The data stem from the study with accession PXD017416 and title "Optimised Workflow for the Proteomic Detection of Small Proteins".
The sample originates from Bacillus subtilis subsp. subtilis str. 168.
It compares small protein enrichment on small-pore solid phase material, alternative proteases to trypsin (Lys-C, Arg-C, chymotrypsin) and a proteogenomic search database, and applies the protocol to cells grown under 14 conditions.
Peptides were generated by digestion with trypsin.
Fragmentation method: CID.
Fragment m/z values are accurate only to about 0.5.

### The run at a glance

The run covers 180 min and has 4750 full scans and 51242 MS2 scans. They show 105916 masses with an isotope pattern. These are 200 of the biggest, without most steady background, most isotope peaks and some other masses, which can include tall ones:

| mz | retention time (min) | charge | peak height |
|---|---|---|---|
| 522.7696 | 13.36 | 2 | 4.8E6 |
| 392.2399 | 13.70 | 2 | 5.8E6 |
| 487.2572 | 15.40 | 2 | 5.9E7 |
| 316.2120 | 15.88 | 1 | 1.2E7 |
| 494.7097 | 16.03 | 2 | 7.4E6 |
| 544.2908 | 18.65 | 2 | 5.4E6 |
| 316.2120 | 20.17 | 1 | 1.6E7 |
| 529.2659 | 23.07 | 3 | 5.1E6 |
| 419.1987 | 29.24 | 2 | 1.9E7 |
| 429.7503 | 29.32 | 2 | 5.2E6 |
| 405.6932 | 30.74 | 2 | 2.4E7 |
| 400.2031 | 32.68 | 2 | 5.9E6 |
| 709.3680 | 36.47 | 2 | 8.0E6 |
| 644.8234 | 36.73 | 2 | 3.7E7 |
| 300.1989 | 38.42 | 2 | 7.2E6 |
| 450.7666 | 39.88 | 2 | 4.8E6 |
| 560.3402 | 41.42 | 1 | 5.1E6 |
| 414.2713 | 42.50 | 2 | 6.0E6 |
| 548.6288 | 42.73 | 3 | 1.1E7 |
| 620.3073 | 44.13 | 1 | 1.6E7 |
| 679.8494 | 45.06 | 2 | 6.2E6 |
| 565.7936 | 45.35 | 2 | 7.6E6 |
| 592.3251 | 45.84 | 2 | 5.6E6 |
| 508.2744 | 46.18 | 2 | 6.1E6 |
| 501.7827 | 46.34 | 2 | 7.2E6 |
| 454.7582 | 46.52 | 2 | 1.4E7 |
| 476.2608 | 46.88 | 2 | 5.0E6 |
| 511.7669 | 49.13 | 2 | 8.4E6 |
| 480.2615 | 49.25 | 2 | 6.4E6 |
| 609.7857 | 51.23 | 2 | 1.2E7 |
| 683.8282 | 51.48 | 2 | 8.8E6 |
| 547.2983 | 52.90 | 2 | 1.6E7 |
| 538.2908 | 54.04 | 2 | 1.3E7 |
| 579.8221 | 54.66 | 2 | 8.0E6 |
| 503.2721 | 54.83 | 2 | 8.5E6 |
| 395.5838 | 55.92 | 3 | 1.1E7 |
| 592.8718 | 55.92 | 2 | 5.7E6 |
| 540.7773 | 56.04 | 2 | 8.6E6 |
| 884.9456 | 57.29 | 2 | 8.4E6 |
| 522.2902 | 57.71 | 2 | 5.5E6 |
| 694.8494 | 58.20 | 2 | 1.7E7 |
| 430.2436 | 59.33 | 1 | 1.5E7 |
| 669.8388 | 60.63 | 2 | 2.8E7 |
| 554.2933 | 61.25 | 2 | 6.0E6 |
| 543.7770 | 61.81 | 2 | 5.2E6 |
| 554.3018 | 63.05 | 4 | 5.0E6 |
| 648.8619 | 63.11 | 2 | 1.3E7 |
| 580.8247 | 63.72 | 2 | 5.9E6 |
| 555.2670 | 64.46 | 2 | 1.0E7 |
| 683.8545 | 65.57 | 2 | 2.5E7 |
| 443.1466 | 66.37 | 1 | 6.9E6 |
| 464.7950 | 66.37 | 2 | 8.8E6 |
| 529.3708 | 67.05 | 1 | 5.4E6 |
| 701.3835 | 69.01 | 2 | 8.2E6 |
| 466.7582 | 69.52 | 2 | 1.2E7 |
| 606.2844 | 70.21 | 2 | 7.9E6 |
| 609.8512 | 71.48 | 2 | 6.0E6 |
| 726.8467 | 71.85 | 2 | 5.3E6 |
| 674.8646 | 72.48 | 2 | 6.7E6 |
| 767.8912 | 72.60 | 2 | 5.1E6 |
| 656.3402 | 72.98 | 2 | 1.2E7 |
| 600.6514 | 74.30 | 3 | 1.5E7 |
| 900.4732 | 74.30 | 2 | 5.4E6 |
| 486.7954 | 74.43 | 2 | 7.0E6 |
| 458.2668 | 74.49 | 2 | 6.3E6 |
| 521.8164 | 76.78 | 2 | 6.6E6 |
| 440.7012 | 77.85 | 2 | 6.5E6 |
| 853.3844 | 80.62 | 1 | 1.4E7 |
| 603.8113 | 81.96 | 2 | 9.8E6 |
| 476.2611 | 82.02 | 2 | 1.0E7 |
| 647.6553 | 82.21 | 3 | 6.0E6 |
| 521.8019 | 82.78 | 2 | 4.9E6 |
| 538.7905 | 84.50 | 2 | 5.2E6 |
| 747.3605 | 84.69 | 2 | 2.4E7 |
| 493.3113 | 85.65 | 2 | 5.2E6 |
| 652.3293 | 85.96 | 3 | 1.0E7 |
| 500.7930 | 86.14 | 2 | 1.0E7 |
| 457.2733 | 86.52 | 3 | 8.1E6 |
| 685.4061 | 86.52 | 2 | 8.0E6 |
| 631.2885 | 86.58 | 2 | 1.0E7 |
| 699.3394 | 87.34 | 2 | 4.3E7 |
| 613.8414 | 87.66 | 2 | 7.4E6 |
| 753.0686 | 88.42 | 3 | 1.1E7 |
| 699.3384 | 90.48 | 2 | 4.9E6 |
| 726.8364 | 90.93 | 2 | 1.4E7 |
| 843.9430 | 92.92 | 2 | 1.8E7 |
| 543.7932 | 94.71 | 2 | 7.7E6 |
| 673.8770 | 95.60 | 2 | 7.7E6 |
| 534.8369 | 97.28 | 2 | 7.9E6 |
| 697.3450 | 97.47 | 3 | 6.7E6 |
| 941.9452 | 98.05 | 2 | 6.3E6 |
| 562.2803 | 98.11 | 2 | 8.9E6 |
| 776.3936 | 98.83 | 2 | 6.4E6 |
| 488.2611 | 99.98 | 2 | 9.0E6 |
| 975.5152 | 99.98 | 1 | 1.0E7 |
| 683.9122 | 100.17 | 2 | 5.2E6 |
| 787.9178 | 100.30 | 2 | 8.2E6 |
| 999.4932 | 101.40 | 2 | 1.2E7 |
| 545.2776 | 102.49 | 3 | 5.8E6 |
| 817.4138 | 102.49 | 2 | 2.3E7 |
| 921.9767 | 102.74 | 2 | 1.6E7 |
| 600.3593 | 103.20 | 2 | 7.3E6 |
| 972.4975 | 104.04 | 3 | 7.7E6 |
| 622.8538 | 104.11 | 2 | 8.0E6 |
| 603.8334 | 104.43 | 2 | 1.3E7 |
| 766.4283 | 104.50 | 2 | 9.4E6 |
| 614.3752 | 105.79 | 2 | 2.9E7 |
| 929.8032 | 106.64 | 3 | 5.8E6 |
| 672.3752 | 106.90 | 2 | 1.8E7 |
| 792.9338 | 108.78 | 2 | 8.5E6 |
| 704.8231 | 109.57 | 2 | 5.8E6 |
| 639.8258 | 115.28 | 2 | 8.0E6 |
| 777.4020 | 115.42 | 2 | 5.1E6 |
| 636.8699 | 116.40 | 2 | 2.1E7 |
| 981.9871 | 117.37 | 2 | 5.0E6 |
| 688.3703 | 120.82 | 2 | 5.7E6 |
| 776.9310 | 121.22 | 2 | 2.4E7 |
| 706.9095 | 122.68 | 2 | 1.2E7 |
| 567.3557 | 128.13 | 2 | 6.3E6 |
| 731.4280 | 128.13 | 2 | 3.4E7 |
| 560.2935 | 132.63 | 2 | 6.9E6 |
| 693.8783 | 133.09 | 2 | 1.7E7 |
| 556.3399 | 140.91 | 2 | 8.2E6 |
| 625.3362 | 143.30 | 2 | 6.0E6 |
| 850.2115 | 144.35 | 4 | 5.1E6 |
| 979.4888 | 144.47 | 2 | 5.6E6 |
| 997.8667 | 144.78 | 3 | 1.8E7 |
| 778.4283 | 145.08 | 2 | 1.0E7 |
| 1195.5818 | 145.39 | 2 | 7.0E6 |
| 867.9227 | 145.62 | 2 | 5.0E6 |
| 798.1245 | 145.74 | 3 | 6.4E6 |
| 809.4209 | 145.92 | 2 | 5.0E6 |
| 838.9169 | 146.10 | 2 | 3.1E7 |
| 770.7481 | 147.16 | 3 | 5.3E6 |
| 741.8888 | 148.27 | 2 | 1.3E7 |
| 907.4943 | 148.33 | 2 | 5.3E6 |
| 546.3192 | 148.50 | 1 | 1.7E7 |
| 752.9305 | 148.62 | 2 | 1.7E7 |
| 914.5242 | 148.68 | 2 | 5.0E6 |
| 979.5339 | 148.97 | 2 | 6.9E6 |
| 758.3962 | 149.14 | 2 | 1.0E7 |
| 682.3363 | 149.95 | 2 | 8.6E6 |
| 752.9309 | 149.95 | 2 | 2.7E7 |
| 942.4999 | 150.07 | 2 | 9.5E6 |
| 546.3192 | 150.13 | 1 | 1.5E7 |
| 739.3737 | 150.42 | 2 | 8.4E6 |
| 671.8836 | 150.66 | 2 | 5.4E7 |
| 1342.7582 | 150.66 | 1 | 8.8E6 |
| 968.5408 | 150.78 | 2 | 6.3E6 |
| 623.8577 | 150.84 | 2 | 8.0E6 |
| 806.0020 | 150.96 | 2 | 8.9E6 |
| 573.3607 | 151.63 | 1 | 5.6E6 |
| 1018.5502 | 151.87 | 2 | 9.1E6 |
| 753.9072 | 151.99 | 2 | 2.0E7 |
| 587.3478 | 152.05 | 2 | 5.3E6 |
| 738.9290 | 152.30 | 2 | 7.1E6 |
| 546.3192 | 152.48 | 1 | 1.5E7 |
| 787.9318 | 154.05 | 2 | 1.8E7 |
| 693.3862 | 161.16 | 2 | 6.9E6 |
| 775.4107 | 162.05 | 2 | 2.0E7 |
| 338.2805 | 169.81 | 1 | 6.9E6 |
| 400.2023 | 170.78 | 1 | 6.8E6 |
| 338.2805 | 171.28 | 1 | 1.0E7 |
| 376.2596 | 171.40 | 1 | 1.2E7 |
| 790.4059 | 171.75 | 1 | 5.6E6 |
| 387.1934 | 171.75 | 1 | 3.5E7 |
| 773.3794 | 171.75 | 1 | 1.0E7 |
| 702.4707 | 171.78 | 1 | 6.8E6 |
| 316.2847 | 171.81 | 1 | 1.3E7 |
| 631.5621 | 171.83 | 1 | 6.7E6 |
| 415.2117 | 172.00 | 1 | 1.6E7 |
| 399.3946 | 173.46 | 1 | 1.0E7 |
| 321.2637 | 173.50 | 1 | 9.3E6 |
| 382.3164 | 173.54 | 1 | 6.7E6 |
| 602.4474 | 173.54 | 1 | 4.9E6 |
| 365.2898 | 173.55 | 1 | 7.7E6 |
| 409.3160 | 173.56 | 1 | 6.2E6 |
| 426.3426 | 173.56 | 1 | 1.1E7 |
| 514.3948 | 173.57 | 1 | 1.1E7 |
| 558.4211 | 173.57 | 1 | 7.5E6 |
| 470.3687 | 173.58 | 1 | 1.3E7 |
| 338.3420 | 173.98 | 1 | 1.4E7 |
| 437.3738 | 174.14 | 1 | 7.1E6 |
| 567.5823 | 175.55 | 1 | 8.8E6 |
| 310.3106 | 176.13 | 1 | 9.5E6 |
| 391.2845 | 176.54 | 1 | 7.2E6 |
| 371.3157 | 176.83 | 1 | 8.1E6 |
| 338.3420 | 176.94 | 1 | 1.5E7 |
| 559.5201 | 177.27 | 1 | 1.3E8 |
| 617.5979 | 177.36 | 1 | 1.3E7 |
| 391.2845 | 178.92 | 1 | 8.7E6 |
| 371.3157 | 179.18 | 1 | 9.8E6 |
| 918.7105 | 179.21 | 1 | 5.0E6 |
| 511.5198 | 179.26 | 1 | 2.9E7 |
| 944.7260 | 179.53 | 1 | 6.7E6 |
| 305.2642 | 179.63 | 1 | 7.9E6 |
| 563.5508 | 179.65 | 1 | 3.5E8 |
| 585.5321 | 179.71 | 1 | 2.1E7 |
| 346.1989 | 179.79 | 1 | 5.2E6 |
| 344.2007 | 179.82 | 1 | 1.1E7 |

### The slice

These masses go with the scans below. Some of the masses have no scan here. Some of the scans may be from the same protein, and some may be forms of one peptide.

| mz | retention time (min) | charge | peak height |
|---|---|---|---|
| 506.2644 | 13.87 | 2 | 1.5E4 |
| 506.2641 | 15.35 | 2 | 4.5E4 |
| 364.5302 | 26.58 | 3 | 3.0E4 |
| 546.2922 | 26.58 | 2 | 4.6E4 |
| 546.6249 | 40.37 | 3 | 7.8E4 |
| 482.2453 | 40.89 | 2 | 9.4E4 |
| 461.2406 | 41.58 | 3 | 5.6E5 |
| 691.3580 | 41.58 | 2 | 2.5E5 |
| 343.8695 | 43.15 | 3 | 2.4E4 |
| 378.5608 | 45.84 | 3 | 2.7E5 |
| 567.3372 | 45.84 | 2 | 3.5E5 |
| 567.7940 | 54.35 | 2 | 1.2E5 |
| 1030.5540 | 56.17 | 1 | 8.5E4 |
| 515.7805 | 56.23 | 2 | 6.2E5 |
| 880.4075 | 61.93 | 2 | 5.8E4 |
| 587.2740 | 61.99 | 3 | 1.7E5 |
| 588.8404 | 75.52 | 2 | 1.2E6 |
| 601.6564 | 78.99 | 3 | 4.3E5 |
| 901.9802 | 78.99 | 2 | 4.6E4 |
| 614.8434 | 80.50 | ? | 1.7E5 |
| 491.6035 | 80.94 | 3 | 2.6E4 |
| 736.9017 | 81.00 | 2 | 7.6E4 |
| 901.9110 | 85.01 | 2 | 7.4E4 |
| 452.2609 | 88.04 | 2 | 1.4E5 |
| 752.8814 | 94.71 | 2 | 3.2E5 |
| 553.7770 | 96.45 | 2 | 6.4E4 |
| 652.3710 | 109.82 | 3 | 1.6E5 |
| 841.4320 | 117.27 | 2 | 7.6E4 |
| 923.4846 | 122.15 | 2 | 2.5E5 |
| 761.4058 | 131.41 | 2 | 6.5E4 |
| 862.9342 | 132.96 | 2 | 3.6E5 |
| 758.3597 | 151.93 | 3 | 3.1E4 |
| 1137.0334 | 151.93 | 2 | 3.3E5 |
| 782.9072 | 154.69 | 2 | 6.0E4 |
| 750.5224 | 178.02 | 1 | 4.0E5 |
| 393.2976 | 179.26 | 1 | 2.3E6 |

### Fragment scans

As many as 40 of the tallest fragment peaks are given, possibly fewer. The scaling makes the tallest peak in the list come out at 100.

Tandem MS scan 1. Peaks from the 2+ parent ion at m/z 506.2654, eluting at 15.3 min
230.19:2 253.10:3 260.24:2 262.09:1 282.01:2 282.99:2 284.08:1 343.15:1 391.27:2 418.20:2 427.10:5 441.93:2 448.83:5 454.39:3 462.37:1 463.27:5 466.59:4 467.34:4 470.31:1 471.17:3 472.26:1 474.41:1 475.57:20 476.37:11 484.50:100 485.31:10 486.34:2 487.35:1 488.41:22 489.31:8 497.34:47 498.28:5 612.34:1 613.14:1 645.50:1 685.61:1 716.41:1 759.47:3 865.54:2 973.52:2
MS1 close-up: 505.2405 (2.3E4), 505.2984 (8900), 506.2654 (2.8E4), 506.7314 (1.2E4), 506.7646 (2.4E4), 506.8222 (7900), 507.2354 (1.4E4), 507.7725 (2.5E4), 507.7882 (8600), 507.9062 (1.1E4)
Peak annotations:
- 759.47: y6
- 448.83: y7^2
- 253.10: b2
- 463.27: b4-NH3
- 497.34: parent-H2O^2
Ranked matches:
1. DHNIK[+43.0058]VDK (45%)
2. [+43.0058]-DHNIKVDK (20%)

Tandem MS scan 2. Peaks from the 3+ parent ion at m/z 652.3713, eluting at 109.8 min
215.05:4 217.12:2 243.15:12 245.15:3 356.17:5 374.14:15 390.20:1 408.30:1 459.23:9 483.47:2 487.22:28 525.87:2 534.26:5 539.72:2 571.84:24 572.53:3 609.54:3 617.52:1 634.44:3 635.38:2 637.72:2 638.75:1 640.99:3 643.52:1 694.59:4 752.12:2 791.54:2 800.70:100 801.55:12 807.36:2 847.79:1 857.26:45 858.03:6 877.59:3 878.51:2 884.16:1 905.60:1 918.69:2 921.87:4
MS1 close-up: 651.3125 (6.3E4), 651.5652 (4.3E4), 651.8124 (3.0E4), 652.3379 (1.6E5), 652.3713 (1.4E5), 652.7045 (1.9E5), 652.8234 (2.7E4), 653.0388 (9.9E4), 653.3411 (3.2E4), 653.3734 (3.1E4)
Peak annotations:
- 609.54: y11^2
- 694.59: y13^2
- 752.12: y14^2
- 800.70: y15^2
- 534.26: y15^3
- 857.26: y16^2
- 571.84: y16^3
- 921.87: y17^2
- 243.15: b2
- 356.17: b3
- 539.72: b10^2
- 640.99: b12-H2O^2
- 215.05: a2
- 487.22: y9-H2O^2 or y9-NH3^2
Ranked matches:
1. LELPDGIRALGYTNVPVK (99%)

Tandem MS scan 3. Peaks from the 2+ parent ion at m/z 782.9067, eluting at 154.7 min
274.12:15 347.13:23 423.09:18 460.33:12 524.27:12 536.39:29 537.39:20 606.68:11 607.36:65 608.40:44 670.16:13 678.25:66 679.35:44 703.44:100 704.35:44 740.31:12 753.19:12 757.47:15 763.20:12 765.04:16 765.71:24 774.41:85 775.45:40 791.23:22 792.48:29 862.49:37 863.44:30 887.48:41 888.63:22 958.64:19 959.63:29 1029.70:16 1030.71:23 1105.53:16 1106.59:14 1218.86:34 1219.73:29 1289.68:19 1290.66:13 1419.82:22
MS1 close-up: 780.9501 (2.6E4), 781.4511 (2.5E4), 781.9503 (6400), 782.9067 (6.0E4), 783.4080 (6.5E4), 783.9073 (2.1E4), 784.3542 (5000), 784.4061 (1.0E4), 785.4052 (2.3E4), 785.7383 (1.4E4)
Peak annotations:
- 347.13: y3
- 460.33: y4
- 703.44: y6
- 774.41: y7
- 887.48: y8
- 958.64: y9
- 1029.70: y10
- 423.09: b3
- 536.39: b4
- 607.36: b5
- 678.25: b6
- 791.23: b7
- 862.49: b8
- 1105.53: b10
- 1218.86: b11
- 1289.68: b12
- 757.47: y7-NH3
- 274.12: b2-H2O
- 959.63: b9-NH3
- 704.35: y6+i
- 775.45: y7+i
- 888.63: y8+i
- 1106.59: b10+i
- 1219.73: b11+i
- 1290.66: b12+i
Ranked matches:
1. [+43.0058]-TFMLAAIANELAEK (90%)

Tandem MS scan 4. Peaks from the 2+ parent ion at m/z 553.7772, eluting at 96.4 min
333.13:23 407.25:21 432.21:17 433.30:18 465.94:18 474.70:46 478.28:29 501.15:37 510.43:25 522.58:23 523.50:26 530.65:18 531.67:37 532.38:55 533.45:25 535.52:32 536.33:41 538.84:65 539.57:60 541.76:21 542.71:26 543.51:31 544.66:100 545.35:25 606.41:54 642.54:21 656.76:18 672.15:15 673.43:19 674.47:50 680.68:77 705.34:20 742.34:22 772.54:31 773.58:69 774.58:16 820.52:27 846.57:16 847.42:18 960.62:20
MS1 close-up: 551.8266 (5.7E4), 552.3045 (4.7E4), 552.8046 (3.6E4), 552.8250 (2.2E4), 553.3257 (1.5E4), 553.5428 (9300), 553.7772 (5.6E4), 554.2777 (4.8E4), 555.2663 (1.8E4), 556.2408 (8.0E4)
Peak annotations:
- 407.25: y3
- 478.28: y4
- 606.41: y5
- 705.34: y6
- 820.52: y7
- 474.70: y8^2
- 501.15: b4
- 847.42: b7
- 960.62: b8
- 544.66: parent-H2O^2
Ranked matches:
1. [+43.0058]-DQDVQAFLK (85%)

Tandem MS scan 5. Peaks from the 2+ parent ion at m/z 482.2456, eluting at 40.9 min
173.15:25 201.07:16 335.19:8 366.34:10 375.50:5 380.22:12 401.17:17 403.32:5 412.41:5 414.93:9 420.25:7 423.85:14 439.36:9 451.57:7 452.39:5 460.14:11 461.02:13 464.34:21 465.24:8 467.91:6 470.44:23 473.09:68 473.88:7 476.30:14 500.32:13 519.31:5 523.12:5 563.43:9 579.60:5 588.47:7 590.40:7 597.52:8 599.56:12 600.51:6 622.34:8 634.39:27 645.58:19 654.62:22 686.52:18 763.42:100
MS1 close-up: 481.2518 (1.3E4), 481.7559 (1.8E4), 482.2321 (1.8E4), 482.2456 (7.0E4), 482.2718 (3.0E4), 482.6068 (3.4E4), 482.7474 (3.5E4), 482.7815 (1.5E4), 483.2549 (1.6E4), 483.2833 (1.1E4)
Peak annotations:
- 335.19: y3
- 464.34: y4
- 563.43: y5
- 634.39: y6
- 763.42: y7
- 201.07: b2
- 401.17: b4
- 500.32: b5
- 686.52: b7
- 173.15: a2
- 473.09: parent-H2O^2
- 465.24: y4+i
Ranked matches:
1. SIEAVEGMK (99%)

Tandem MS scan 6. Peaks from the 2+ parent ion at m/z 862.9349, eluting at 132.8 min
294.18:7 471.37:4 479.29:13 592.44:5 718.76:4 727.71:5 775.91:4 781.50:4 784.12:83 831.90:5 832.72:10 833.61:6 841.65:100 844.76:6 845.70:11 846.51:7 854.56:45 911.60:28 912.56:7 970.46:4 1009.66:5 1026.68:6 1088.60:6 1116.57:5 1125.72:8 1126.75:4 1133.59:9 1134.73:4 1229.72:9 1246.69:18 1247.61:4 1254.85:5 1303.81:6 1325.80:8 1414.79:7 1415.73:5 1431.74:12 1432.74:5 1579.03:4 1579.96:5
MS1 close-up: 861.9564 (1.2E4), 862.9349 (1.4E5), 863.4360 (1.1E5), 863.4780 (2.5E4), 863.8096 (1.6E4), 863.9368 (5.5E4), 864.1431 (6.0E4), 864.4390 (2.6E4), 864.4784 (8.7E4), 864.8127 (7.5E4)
Peak annotations:
- 294.18: y2
- 479.29: y4
- 592.44: y5
- 911.60: y7
- 1026.68: y8
- 1125.72: y9
- 1254.85: y10
- 1325.80: y11
- 727.71: y12^2
- 784.12: y13^2
- 471.37: b4
- 970.46: b8
- 1133.59: b9
- 1246.69: b10
- 1303.81: b11
- 1431.74: b12
- 1579.03: b13
- 1009.66: y8-NH3
- 1116.57: b9-NH3
- 1229.72: b10-NH3
- 1414.79: b12-NH3
- 912.56: y7+i
- 1126.75: y9+i
- 1134.73: b9+i
- 1247.61: b10+i
- 1415.73: b12-NH3+i
- 1432.74: b12+i
Ranked matches:
1. [+43.0058]-DIQAEVDRYIGQFK (85%)

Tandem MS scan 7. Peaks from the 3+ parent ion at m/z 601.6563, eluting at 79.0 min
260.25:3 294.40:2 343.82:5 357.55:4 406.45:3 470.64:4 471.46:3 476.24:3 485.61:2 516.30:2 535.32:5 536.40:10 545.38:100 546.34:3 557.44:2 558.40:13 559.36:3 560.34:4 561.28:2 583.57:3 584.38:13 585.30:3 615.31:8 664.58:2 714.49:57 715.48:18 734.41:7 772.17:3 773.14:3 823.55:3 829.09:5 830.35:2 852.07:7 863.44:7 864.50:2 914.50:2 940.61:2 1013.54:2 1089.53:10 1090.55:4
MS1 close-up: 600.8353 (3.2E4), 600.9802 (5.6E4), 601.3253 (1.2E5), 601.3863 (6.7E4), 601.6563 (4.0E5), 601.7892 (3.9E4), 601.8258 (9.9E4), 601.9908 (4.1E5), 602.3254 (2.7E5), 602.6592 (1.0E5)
Peak annotations:
- 260.25: y2
- 476.24: y4
- 734.41: y6
- 863.44: y7
- 1089.53: y9
- 545.38: y9^2
- 516.30: b4
- 615.31: b5
- 714.49: b6
- 406.45: b7^2
- 940.61: b8
- 535.32: b9^2
- 664.58: b11^2
- 829.09: b14^2
- 536.40: y9-H2O^2
- 558.40: y14-NH3^3 or y14-H2O^3
- 715.48: b6+i
- 864.50: y7+i
- 1090.55: y9+i
Ranked matches:
1. IFRVVVPEEEETDIK (99%)

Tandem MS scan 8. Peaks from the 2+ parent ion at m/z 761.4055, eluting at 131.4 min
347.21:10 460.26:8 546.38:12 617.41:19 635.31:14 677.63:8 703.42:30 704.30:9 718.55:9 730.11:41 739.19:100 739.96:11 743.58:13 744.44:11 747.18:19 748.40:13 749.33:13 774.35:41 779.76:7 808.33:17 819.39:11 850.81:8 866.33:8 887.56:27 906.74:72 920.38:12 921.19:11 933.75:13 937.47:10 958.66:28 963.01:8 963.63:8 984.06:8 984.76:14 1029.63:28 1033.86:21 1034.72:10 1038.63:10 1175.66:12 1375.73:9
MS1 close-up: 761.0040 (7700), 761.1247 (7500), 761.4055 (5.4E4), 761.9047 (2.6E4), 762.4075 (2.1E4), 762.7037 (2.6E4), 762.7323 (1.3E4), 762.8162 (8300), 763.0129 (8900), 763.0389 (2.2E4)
Against scan 3, the neutral mass is about 43.00 Da lighter. Recurring here: that scan's y3, y4, y6, y7, y8, y9 and y10. Moved by the same mass: that scan's b6 to 635.31, b8 to 819.39, b11 to 1175.66.
Peak annotations:
- 347.21: y3
- 460.26: y4
- 703.42: y6
- 774.35: y7
- 887.56: y8
- 958.66: y9
- 1029.63: y10
- 635.31: b6
- 819.39: b8
- 933.75: b9
- 1175.66: b11
- 1375.73: b13
- 546.38: b5-H2O
- 617.41: b6-H2O
- 704.30: y6+i
Ranked matches:
1. TFMLAAIANELAEK (99%)

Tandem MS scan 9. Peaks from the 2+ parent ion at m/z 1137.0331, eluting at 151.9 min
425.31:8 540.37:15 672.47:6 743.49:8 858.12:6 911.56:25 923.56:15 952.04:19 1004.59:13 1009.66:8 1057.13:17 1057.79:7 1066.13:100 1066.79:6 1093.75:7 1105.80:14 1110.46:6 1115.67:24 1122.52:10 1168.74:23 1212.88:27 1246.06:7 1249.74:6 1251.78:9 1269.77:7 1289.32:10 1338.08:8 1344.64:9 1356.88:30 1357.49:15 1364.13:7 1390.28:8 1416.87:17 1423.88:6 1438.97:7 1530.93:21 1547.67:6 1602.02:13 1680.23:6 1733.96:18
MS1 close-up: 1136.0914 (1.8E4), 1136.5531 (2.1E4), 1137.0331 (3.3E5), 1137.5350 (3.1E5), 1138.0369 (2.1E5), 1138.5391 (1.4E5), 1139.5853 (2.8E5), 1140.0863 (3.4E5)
Peak annotations:
- 425.31: y3
- 540.37: y4
- 911.56: y7
- 1168.74: y10
- 1269.77: y11
- 1416.87: y12
- 1530.93: y13
- 1602.02: y14
- 923.56: y16^2
- 952.04: y17^2
- 1009.66: y18^2
- 1066.13: y19^2
- 672.47: b6
- 743.49: b7
- 1004.59: b9
- 1105.80: b10
- 1249.74: b12
- 1733.96: b16
- 1093.75: y9-H2O
- 1251.78: y11-H2O
- 1057.13: y19-H2O^2
Ranked matches:
1. [+43.0058]-VIDGPFANFTGSIEEIDYDK (85%)

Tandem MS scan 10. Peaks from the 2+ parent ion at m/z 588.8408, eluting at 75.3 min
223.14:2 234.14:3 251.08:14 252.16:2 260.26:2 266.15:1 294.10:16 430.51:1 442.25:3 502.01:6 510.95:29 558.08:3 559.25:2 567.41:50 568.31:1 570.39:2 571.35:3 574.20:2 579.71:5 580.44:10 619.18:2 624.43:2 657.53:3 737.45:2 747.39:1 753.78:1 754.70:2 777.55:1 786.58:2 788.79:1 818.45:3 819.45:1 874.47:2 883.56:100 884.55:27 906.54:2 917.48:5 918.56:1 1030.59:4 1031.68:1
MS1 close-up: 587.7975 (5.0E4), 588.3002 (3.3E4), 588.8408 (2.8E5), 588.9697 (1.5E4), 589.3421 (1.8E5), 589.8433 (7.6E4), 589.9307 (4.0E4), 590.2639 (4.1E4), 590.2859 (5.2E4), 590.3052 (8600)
Peak annotations:
- 260.26: y2
- 657.53: y6
- 786.58: y7
- 883.56: y8
- 442.25: y8^2
- 510.95: y9^2
- 294.10: b2
- 747.39: b6
- 818.45: b7
- 917.48: b8
- 1030.59: b9
- 502.01: y9-H2O^2
- 266.15: a2
- 819.45: b7+i
- 884.55: y8+i
- 918.56: b8+i
- 1031.68: b9+i
Ranked matches:
1. [+43.0058]-LHPEVQAVLK (85%)

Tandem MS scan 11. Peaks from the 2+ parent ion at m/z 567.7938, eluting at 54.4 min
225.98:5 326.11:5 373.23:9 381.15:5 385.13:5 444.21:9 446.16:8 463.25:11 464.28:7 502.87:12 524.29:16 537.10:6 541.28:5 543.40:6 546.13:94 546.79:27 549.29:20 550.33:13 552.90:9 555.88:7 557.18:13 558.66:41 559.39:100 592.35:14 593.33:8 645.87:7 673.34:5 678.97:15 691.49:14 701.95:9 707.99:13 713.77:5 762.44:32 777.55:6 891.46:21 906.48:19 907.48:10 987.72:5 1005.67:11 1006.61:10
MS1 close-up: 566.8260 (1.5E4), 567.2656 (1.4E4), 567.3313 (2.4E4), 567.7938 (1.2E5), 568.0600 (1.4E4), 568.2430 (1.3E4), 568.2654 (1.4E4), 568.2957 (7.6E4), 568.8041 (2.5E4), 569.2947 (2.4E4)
Peak annotations:
- 463.25: y4
- 592.35: y5
- 691.49: y6
- 762.44: y7
- 891.46: y8
- 502.87: y9^2
- 373.23: b3
- 444.21: b4
- 543.40: b5
- 673.34: y6-H2O
- 558.66: parent-H2O^2
Ranked matches:
1. [+43.0058]-SIEAVEGMKK (85%)

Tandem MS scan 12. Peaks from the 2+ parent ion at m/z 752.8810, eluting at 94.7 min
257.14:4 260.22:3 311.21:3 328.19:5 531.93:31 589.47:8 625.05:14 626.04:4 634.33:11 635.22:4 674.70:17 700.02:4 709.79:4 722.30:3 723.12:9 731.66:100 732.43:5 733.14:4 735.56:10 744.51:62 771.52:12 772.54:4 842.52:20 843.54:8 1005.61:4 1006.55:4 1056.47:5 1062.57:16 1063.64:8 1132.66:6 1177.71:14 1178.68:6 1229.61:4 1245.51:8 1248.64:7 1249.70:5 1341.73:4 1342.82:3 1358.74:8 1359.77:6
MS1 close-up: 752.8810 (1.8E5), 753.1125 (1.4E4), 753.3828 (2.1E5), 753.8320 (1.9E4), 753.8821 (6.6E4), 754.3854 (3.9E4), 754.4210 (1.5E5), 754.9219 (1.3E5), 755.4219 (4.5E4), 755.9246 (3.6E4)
Peak annotations:
- 260.22: y2
- 634.33: y5
- 771.52: y6
- 842.52: y7
- 1005.61: y8
- 1062.57: y9
- 531.93: y9^2
- 1177.71: y10
- 589.47: y10^2
- 1248.64: y11
- 625.05: y11^2
- 674.70: y12^2
- 257.14: b2
- 328.19: b3
- 1132.66: b10
- 1245.51: b11
- 1358.74: b12
- 311.21: b3-NH3
- 1341.73: b12-NH3
- 635.22: y5+i
- 772.54: y6+i
- 843.54: y7+i
- 1063.64: y9+i
- 1178.68: y10+i
- 1249.70: y11+i
- 1342.82: b12-NH3+i
- 1359.77: b12+i
Ranked matches:
1. [+43.0058]-NVADGYAHNFLIK (85%)

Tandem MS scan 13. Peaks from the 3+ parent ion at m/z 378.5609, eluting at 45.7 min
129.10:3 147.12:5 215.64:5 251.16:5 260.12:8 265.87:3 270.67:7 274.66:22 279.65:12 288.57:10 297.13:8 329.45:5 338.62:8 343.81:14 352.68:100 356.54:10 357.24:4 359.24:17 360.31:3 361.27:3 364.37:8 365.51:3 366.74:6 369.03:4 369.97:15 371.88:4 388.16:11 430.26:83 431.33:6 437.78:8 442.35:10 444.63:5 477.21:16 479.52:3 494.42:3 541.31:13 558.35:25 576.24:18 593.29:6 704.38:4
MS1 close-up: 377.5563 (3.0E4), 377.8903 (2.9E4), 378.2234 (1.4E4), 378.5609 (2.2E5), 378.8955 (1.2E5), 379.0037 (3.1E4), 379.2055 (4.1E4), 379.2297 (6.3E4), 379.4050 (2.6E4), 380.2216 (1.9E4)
Relative to scan 10, the neutral mass is about 43.01 Da lighter. The peaks in common include that scan's y2 and y8^2. Moved by the same mass: that scan's b2 to 251.16, b6 to 704.38.
Peak annotations:
- 147.12: y1
- 260.12: y2
- 359.24: y3
- 430.26: y4
- 215.64: y4^2
- 558.35: y5
- 442.35: y8^2
- 251.16: b2
- 477.21: b4
- 576.24: b5
- 288.57: b5^2
- 704.38: b6
- 352.68: b6^2
- 388.16: b7^2
- 437.78: b8^2
- 494.42: b9^2
- 129.10: y1-H2O
- 541.31: y5-NH3
- 343.81: b6-H2O^2
- 279.65: y5^2 or b5-H2O^2
- 360.31: y3+i
- 431.33: y4+i
Ranked matches:
1. LHPEVQAVLK (99%)

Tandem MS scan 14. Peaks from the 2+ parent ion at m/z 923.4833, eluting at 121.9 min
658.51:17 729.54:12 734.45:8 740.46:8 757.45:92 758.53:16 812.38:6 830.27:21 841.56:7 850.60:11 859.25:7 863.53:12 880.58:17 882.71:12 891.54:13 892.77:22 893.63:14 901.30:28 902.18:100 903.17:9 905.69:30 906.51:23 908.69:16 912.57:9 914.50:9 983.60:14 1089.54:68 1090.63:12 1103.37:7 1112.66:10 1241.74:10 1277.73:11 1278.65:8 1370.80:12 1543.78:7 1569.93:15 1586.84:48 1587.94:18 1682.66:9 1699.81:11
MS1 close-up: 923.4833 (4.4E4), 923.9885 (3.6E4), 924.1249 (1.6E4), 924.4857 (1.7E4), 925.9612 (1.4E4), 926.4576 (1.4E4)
Compared with scan 7, the neutral mass is about 43.00 Da heavier. The peaks in common include scan 7's y6, y7 and y9. Moved by the same mass, divided by the ion's charge: scan 7's b5 to 658.51, b6 to 757.45, b8 to 983.60, b14^2 to 850.60.
Peak annotations:
- 734.45: y6
- 863.53: y7
- 1089.54: y9
- 658.51: b5
- 757.45: b6
- 983.60: b8
- 1112.66: b9
- 1241.74: b10
- 1370.80: b11
- 1586.84: b13
- 1699.81: b14
- 850.60: b14^2
- 740.46: b6-NH3
- 1569.93: b13-NH3
- 841.56: b14-H2O^2
- 729.54: a6
- 914.50: parent-H2O^2
- 758.53: b6+i
- 1090.63: y9+i
- 1587.94: b13+i
Ranked matches:
1. [+43.0058]-IFRVVVPEEEETDIK (70%)

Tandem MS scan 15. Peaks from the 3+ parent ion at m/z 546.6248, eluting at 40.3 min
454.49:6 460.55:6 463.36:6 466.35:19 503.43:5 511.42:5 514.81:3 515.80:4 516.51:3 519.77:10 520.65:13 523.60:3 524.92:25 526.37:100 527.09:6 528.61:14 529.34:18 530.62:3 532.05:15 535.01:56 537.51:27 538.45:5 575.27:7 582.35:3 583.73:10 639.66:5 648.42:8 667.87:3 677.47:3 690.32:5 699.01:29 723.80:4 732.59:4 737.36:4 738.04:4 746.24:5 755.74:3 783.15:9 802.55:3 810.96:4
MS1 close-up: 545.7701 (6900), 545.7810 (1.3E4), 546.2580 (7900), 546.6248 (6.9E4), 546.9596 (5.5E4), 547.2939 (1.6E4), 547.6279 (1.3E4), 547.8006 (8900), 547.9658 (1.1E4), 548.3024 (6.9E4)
Peak annotations:
- 519.77: y8^2
- 583.73: y9^2
- 699.01: y11^2
- 466.35: y11^3
Ranked matches:
1. QITEQLQK[+43.0058]DHNIK (85%)

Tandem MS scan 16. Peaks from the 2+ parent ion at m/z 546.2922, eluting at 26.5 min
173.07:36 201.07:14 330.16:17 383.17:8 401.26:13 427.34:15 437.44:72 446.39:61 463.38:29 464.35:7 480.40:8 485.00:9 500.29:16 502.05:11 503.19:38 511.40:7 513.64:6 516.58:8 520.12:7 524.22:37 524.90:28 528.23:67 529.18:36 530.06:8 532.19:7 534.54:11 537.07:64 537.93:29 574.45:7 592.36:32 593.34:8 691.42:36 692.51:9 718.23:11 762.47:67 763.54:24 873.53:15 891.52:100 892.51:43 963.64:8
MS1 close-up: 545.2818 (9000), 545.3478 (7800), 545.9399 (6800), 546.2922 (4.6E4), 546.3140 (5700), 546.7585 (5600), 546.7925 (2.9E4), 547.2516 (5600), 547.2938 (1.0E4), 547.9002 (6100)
Relative to scan 11, this peptide measures about 43.00 Da lighter. Recurring here: that scan's y4, y5, y6, y7, y8 and y9^2. Shifted by that mass: that scan's b3 to 330.16, b4 to 401.26, b5 to 500.29.
Peak annotations:
- 463.38: y4
- 592.36: y5
- 691.42: y6
- 762.47: y7
- 891.52: y8
- 446.39: y8^2
- 503.19: y9^2
- 201.07: b2
- 330.16: b3
- 401.26: b4
- 500.29: b5
- 574.45: y5-H2O
- 873.53: y8-H2O
- 383.17: b4-H2O
- 173.07: a2
- 537.07: parent-H2O^2
- 464.35: y4+i
- 593.34: y5+i
- 692.51: y6+i
- 763.54: y7+i
- 892.51: y8+i
Ranked matches:
1. SIEAVEGMKK (99%)

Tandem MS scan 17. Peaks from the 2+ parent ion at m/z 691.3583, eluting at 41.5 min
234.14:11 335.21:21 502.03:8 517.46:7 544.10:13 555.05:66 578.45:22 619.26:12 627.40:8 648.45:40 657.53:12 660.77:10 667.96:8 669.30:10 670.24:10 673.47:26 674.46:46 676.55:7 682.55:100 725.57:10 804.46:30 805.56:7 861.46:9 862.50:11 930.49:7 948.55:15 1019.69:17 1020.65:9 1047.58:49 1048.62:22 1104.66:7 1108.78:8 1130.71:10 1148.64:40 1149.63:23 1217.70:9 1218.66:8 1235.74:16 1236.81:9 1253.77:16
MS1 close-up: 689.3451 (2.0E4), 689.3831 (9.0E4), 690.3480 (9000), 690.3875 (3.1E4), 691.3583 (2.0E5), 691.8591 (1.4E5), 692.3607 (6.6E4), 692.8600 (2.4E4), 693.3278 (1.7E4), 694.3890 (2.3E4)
Peak annotations:
- 234.14: y2
- 335.21: y3
- 578.45: y6
- 725.57: y7
- 1108.78: y11
- 555.05: y11^2
- 619.26: y12^2
- 544.10: b6
- 657.53: b7
- 804.46: b8
- 861.46: b9
- 948.55: b10
- 1047.58: b11
- 1148.64: b12
- 1235.74: b13
- 517.46: y10-H2O^2
- 930.49: b10-H2O
- 1130.71: b12-H2O
- 1217.70: b13-H2O
- 1019.69: a11
- 682.55: parent-H2O^2
- 805.56: b8+i
- 1048.62: b11+i
- 1149.63: b12+i
- 1236.81: b13+i
Ranked matches:
1. SGEGGRLFGSVTSK (99%)

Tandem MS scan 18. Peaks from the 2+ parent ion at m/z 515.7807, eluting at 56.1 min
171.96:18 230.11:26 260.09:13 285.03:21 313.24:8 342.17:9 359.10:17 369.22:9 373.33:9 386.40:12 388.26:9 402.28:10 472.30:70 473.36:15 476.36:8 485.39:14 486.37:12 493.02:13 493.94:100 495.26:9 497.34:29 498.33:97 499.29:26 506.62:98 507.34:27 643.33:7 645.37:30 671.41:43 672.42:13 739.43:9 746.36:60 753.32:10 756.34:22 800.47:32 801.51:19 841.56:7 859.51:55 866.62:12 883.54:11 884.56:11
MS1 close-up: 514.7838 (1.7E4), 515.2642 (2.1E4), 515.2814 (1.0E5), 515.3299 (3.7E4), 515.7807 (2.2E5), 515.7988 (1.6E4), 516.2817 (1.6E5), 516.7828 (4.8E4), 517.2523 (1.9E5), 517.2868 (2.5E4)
Peak annotations:
- 388.26: y3
- 645.37: y5
- 746.36: y6
- 859.51: y7
- 171.96: b1
- 285.03: b2
- 386.40: b3
- 643.33: b5
- 756.34: b6
- 841.56: y7-H2O
- 369.22: b3-NH3
- 497.34: b4-H2O
- 739.43: b6-NH3
- 506.62: parent-H2O^2
Ranked matches:
1. [+43.0058]-QITEQLQK (90%)

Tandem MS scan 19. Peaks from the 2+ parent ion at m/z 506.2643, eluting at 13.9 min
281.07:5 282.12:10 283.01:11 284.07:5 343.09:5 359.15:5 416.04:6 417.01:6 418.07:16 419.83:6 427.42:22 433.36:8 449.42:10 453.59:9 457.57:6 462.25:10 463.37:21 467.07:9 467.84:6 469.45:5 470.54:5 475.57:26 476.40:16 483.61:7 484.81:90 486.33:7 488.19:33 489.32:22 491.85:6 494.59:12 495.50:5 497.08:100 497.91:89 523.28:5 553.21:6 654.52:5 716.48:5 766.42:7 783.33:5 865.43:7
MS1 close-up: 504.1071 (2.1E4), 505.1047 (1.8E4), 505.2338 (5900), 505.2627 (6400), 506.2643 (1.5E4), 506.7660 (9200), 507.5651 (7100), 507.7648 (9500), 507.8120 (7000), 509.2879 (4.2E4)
Peak annotations:
- 716.48: y6
- 427.42: y7^2
- 523.28: b4
- 865.43: b7
- 497.08: parent-H2O^2
Ranked matches:
1. [+43.0058]-DHNIKVDK (80%)

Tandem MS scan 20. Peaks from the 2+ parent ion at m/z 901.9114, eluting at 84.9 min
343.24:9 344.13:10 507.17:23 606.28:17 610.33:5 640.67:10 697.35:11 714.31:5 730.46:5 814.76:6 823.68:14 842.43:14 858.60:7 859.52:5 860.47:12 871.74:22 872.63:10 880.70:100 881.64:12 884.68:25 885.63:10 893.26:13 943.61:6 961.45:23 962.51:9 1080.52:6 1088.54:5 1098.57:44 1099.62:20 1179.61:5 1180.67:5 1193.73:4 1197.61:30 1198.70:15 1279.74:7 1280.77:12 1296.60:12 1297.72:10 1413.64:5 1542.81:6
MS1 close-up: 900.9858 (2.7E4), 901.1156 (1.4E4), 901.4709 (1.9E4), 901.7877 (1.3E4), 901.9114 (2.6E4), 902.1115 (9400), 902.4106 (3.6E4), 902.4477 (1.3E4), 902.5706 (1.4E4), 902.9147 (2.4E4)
Peak annotations:
- 610.33: y5
- 697.35: y6
- 860.47: y7
- 961.45: y8
- 1098.57: y9
- 1197.61: y10
- 1296.60: y11
- 730.46: y12^2
- 823.68: y13^2
- 344.13: b2
- 507.17: b3
- 606.28: b4
- 842.43: b6
- 943.61: b7
- 1193.73: b9
- 1413.64: b11
- 1542.81: b12
- 1080.52: y9-H2O
- 1179.61: y10-H2O
- 1180.67: y10-NH3
- 1279.74: y11-NH3
- 1088.54: b8-H2O
- 893.26: parent-H2O^2
- 962.51: y8+i
- 1099.62: y9+i
- 1198.70: y10+i
- 1297.72: y11+i
Ranked matches:
1. [+43.0058]-NWYVVHTYSGYENK (90%)

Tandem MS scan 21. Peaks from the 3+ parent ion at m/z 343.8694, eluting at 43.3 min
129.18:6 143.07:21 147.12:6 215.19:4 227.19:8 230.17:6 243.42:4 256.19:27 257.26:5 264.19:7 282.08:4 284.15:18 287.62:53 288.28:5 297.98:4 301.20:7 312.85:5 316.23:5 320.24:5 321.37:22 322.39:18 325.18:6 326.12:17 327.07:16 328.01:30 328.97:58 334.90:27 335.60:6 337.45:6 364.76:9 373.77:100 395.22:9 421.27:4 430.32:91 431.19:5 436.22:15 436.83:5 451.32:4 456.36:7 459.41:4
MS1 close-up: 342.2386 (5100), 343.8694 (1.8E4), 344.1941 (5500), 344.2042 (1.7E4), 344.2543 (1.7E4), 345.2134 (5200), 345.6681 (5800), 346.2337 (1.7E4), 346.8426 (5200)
Peak annotations: nothing assigned
Ranked matches: unknown

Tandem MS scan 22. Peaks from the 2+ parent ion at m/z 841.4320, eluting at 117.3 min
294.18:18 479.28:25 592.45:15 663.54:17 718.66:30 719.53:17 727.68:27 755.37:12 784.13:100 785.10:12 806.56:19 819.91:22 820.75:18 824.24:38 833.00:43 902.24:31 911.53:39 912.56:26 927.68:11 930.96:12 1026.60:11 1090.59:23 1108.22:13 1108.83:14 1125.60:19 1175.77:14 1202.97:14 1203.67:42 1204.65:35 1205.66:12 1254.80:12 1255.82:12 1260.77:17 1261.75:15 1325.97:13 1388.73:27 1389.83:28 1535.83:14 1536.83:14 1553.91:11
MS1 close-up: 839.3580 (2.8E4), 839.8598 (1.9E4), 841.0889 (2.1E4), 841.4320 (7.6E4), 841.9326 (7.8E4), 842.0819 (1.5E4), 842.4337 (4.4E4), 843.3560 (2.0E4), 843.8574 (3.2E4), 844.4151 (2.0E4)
Compared with scan 6, this peptide measures about 43.01 Da lighter. The peaks in common include that scan's y4, y5, y7, y8, y9, y10, y12^2 and y13^2. Shifted by that mass: that scan's b9 to 1090.59, b10 to 1203.67, b11 to 1260.77, b12 to 1388.73, b13 to 1535.83.
Peak annotations:
- 294.18: y2
- 479.28: y4
- 592.45: y5
- 755.37: y6
- 911.53: y7
- 1026.60: y8
- 1125.60: y9
- 1254.80: y10
- 663.54: y11^2
- 727.68: y12^2
- 784.13: y13^2
- 1090.59: b9
- 1203.67: b10
- 1260.77: b11
- 1388.73: b12
- 1535.83: b13
- 718.66: y12-H2O^2
- 912.56: y7+i
- 1204.65: b10+i
- 1261.75: b11+i
- 1389.83: b12+i
- 1536.83: b13+i
Ranked matches:
1. DIQAEVDRYIGQFK (99%)

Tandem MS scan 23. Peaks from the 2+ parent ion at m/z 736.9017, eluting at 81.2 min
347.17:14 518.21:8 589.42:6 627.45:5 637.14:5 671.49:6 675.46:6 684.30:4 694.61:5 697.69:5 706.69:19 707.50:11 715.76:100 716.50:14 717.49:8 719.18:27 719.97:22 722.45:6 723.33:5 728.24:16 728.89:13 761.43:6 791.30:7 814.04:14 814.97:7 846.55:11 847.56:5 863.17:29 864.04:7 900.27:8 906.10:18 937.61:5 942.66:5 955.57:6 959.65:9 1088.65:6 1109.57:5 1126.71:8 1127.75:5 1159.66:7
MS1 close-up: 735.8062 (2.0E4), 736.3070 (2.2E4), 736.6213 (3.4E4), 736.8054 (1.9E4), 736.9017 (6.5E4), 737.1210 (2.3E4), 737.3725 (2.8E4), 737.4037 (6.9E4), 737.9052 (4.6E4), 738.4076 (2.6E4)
Peak annotations:
- 347.17: y3
- 518.21: y4
- 589.42: y5
- 717.49: y6
- 846.55: y7
- 959.65: y8
- 1088.65: y9
- 1159.66: y10
- 637.14: y11^2
- 627.45: b6
- 955.57: b9
- 1126.71: b10
- 942.66: y8-NH3
- 937.61: b9-H2O
- 1109.57: b10-NH3
- 728.24: parent-H2O^2
- 847.56: y7+i
- 1127.75: b10+i
Ranked matches:
1. EAIAELEQAK[+43.0058]SLK (90%)

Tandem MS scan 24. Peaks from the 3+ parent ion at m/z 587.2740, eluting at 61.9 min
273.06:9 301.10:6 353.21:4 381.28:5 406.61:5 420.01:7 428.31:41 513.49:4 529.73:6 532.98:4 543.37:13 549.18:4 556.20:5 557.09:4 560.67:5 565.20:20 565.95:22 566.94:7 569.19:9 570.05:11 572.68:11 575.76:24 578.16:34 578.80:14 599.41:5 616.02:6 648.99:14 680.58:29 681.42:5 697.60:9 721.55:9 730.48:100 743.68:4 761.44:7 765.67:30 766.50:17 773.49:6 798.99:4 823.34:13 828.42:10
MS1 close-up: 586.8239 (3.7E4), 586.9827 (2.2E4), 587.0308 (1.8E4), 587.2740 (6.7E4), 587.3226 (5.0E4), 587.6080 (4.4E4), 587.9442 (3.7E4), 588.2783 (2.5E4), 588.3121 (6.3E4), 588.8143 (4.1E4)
Against scan 20, the neutral mass is about 43.01 Da lighter. Recurring here: that scan's y12^2 and y13^2. Moved by the same mass: scan 20's b2 to 301.10.
Peak annotations:
- 599.41: y10^2
- 648.99: y11^2
- 730.48: y12^2
- 823.34: y13^2
- 301.10: b2
- 575.76: b9^2
- 721.55: y12-H2O^2
- 273.06: a2
Ranked matches:
1. NWYVVHTYSGYENK (99%)

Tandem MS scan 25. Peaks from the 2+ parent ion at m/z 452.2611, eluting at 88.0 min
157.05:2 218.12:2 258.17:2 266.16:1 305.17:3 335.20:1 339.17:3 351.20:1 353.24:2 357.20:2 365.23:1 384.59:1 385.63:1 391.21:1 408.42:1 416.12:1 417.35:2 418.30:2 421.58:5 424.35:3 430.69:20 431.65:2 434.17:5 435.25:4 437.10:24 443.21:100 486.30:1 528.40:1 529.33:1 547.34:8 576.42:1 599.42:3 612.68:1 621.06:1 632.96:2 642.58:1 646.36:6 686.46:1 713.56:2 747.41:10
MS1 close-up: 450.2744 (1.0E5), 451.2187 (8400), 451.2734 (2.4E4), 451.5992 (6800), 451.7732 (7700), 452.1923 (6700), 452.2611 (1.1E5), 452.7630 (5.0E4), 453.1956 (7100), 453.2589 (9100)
Peak annotations:
- 305.17: y3
- 547.34: y5
- 646.36: y6
- 747.41: y7
- 258.17: b2
- 357.20: b3
- 599.42: b5
- 339.17: b3-H2O
- 443.21: parent-H2O^2
Ranked matches:
1. [+43.0058]-LTVELSAK (90%)

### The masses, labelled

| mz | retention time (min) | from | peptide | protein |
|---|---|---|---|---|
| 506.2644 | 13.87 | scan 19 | [+43.0058]-DHNIKVDK (uncertain) | rplI, if the peptide is right |
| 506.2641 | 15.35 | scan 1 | DHNIK[+43.0058]VDK (only a guess) | rplI, if the peptide is right |
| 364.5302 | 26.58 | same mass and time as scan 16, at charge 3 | SIEAVEGMKK | dctA |
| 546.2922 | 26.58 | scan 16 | SIEAVEGMKK | dctA |
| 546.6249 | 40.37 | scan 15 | QITEQLQK[+43.0058]DHNIK | rplI |
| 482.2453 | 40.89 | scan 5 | SIEAVEGMK | dctA |
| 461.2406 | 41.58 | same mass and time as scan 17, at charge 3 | SGEGGRLFGSVTSK | rplI |
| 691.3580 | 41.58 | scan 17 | SGEGGRLFGSVTSK | rplI |
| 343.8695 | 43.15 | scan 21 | not assigned | - |
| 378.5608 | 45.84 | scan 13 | LHPEVQAVLK | rplI |
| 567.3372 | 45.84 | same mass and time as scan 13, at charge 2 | LHPEVQAVLK | rplI |
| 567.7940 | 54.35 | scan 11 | [+43.0058]-SIEAVEGMKK | dctA |
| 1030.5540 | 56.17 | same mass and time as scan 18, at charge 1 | [+43.0058]-QITEQLQK | rplI |
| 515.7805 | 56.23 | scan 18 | [+43.0058]-QITEQLQK | rplI |
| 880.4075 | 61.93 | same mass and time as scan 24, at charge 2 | NWYVVHTYSGYENK | nusG |
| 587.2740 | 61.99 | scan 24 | NWYVVHTYSGYENK | nusG |
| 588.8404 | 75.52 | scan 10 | [+43.0058]-LHPEVQAVLK | rplI |
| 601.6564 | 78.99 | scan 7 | IFRVVVPEEEETDIK | nusG |
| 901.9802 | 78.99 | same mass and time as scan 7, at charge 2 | IFRVVVPEEEETDIK | nusG |
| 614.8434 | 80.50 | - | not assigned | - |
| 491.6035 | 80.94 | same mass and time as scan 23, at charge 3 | EAIAELEQAK[+43.0058]SLK | rplI |
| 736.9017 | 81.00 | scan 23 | EAIAELEQAK[+43.0058]SLK | rplI |
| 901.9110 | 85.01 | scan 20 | [+43.0058]-NWYVVHTYSGYENK | nusG |
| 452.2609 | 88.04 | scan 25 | [+43.0058]-LTVELSAK | rplI |
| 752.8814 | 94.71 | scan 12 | [+43.0058]-NVADGYAHNFLIK | rplI |
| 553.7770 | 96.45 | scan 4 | [+43.0058]-DQDVQAFLK | dnaI |
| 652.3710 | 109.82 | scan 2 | LELPDGIRALGYTNVPVK | rplI |
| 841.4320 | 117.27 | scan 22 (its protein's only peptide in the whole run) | DIQAEVDRYIGQFK | ypjD (rests on one peptide) |
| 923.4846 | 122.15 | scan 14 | [+43.0058]-IFRVVVPEEEETDIK (uncertain) | nusG, if the peptide is right |
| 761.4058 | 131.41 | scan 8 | TFMLAAIANELAEK | dnaI |
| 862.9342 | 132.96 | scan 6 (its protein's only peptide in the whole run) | [+43.0058]-DIQAEVDRYIGQFK | ypjD (rests on one peptide) |
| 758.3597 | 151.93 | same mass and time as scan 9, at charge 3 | [+43.0058]-VIDGPFANFTGSIEEIDYDK | nusG |
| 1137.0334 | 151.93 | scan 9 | [+43.0058]-VIDGPFANFTGSIEEIDYDK | nusG |
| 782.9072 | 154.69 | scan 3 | [+43.0058]-TFMLAAIANELAEK | dnaI |
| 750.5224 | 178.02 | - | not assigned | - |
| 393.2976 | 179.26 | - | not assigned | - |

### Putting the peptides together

- Scans 2, 10, 12, 13, 15, 17, 18, 23 and 25: 8 peptides of Large ribosomal subunit protein bL9 (rplI, P37437). These scans cover residues 20-32, 57-69, 75-109 and 115-142 of its 149 residues. Scans 1 and 19 may belong here too.
- Scans 3, 4 and 8: 2 peptides of Replicative helicase loader DnaI (dnaI, P06567). These scans cover residues 31-39 and 175-188 of its 311 residues.
- Scans 5, 11 and 16: 2 peptides of C4-dicarboxylate transport protein (dctA, P96603). These scans cover residues 407-416 of its 421 residues.
- Scans 7, 9, 20 and 24: 3 peptides of Transcription termination/antitermination protein NusG (nusG, Q06795). These scans cover residues 4-17, 35-49 and 132-151 of its 177 residues. Scan 14 may belong here too.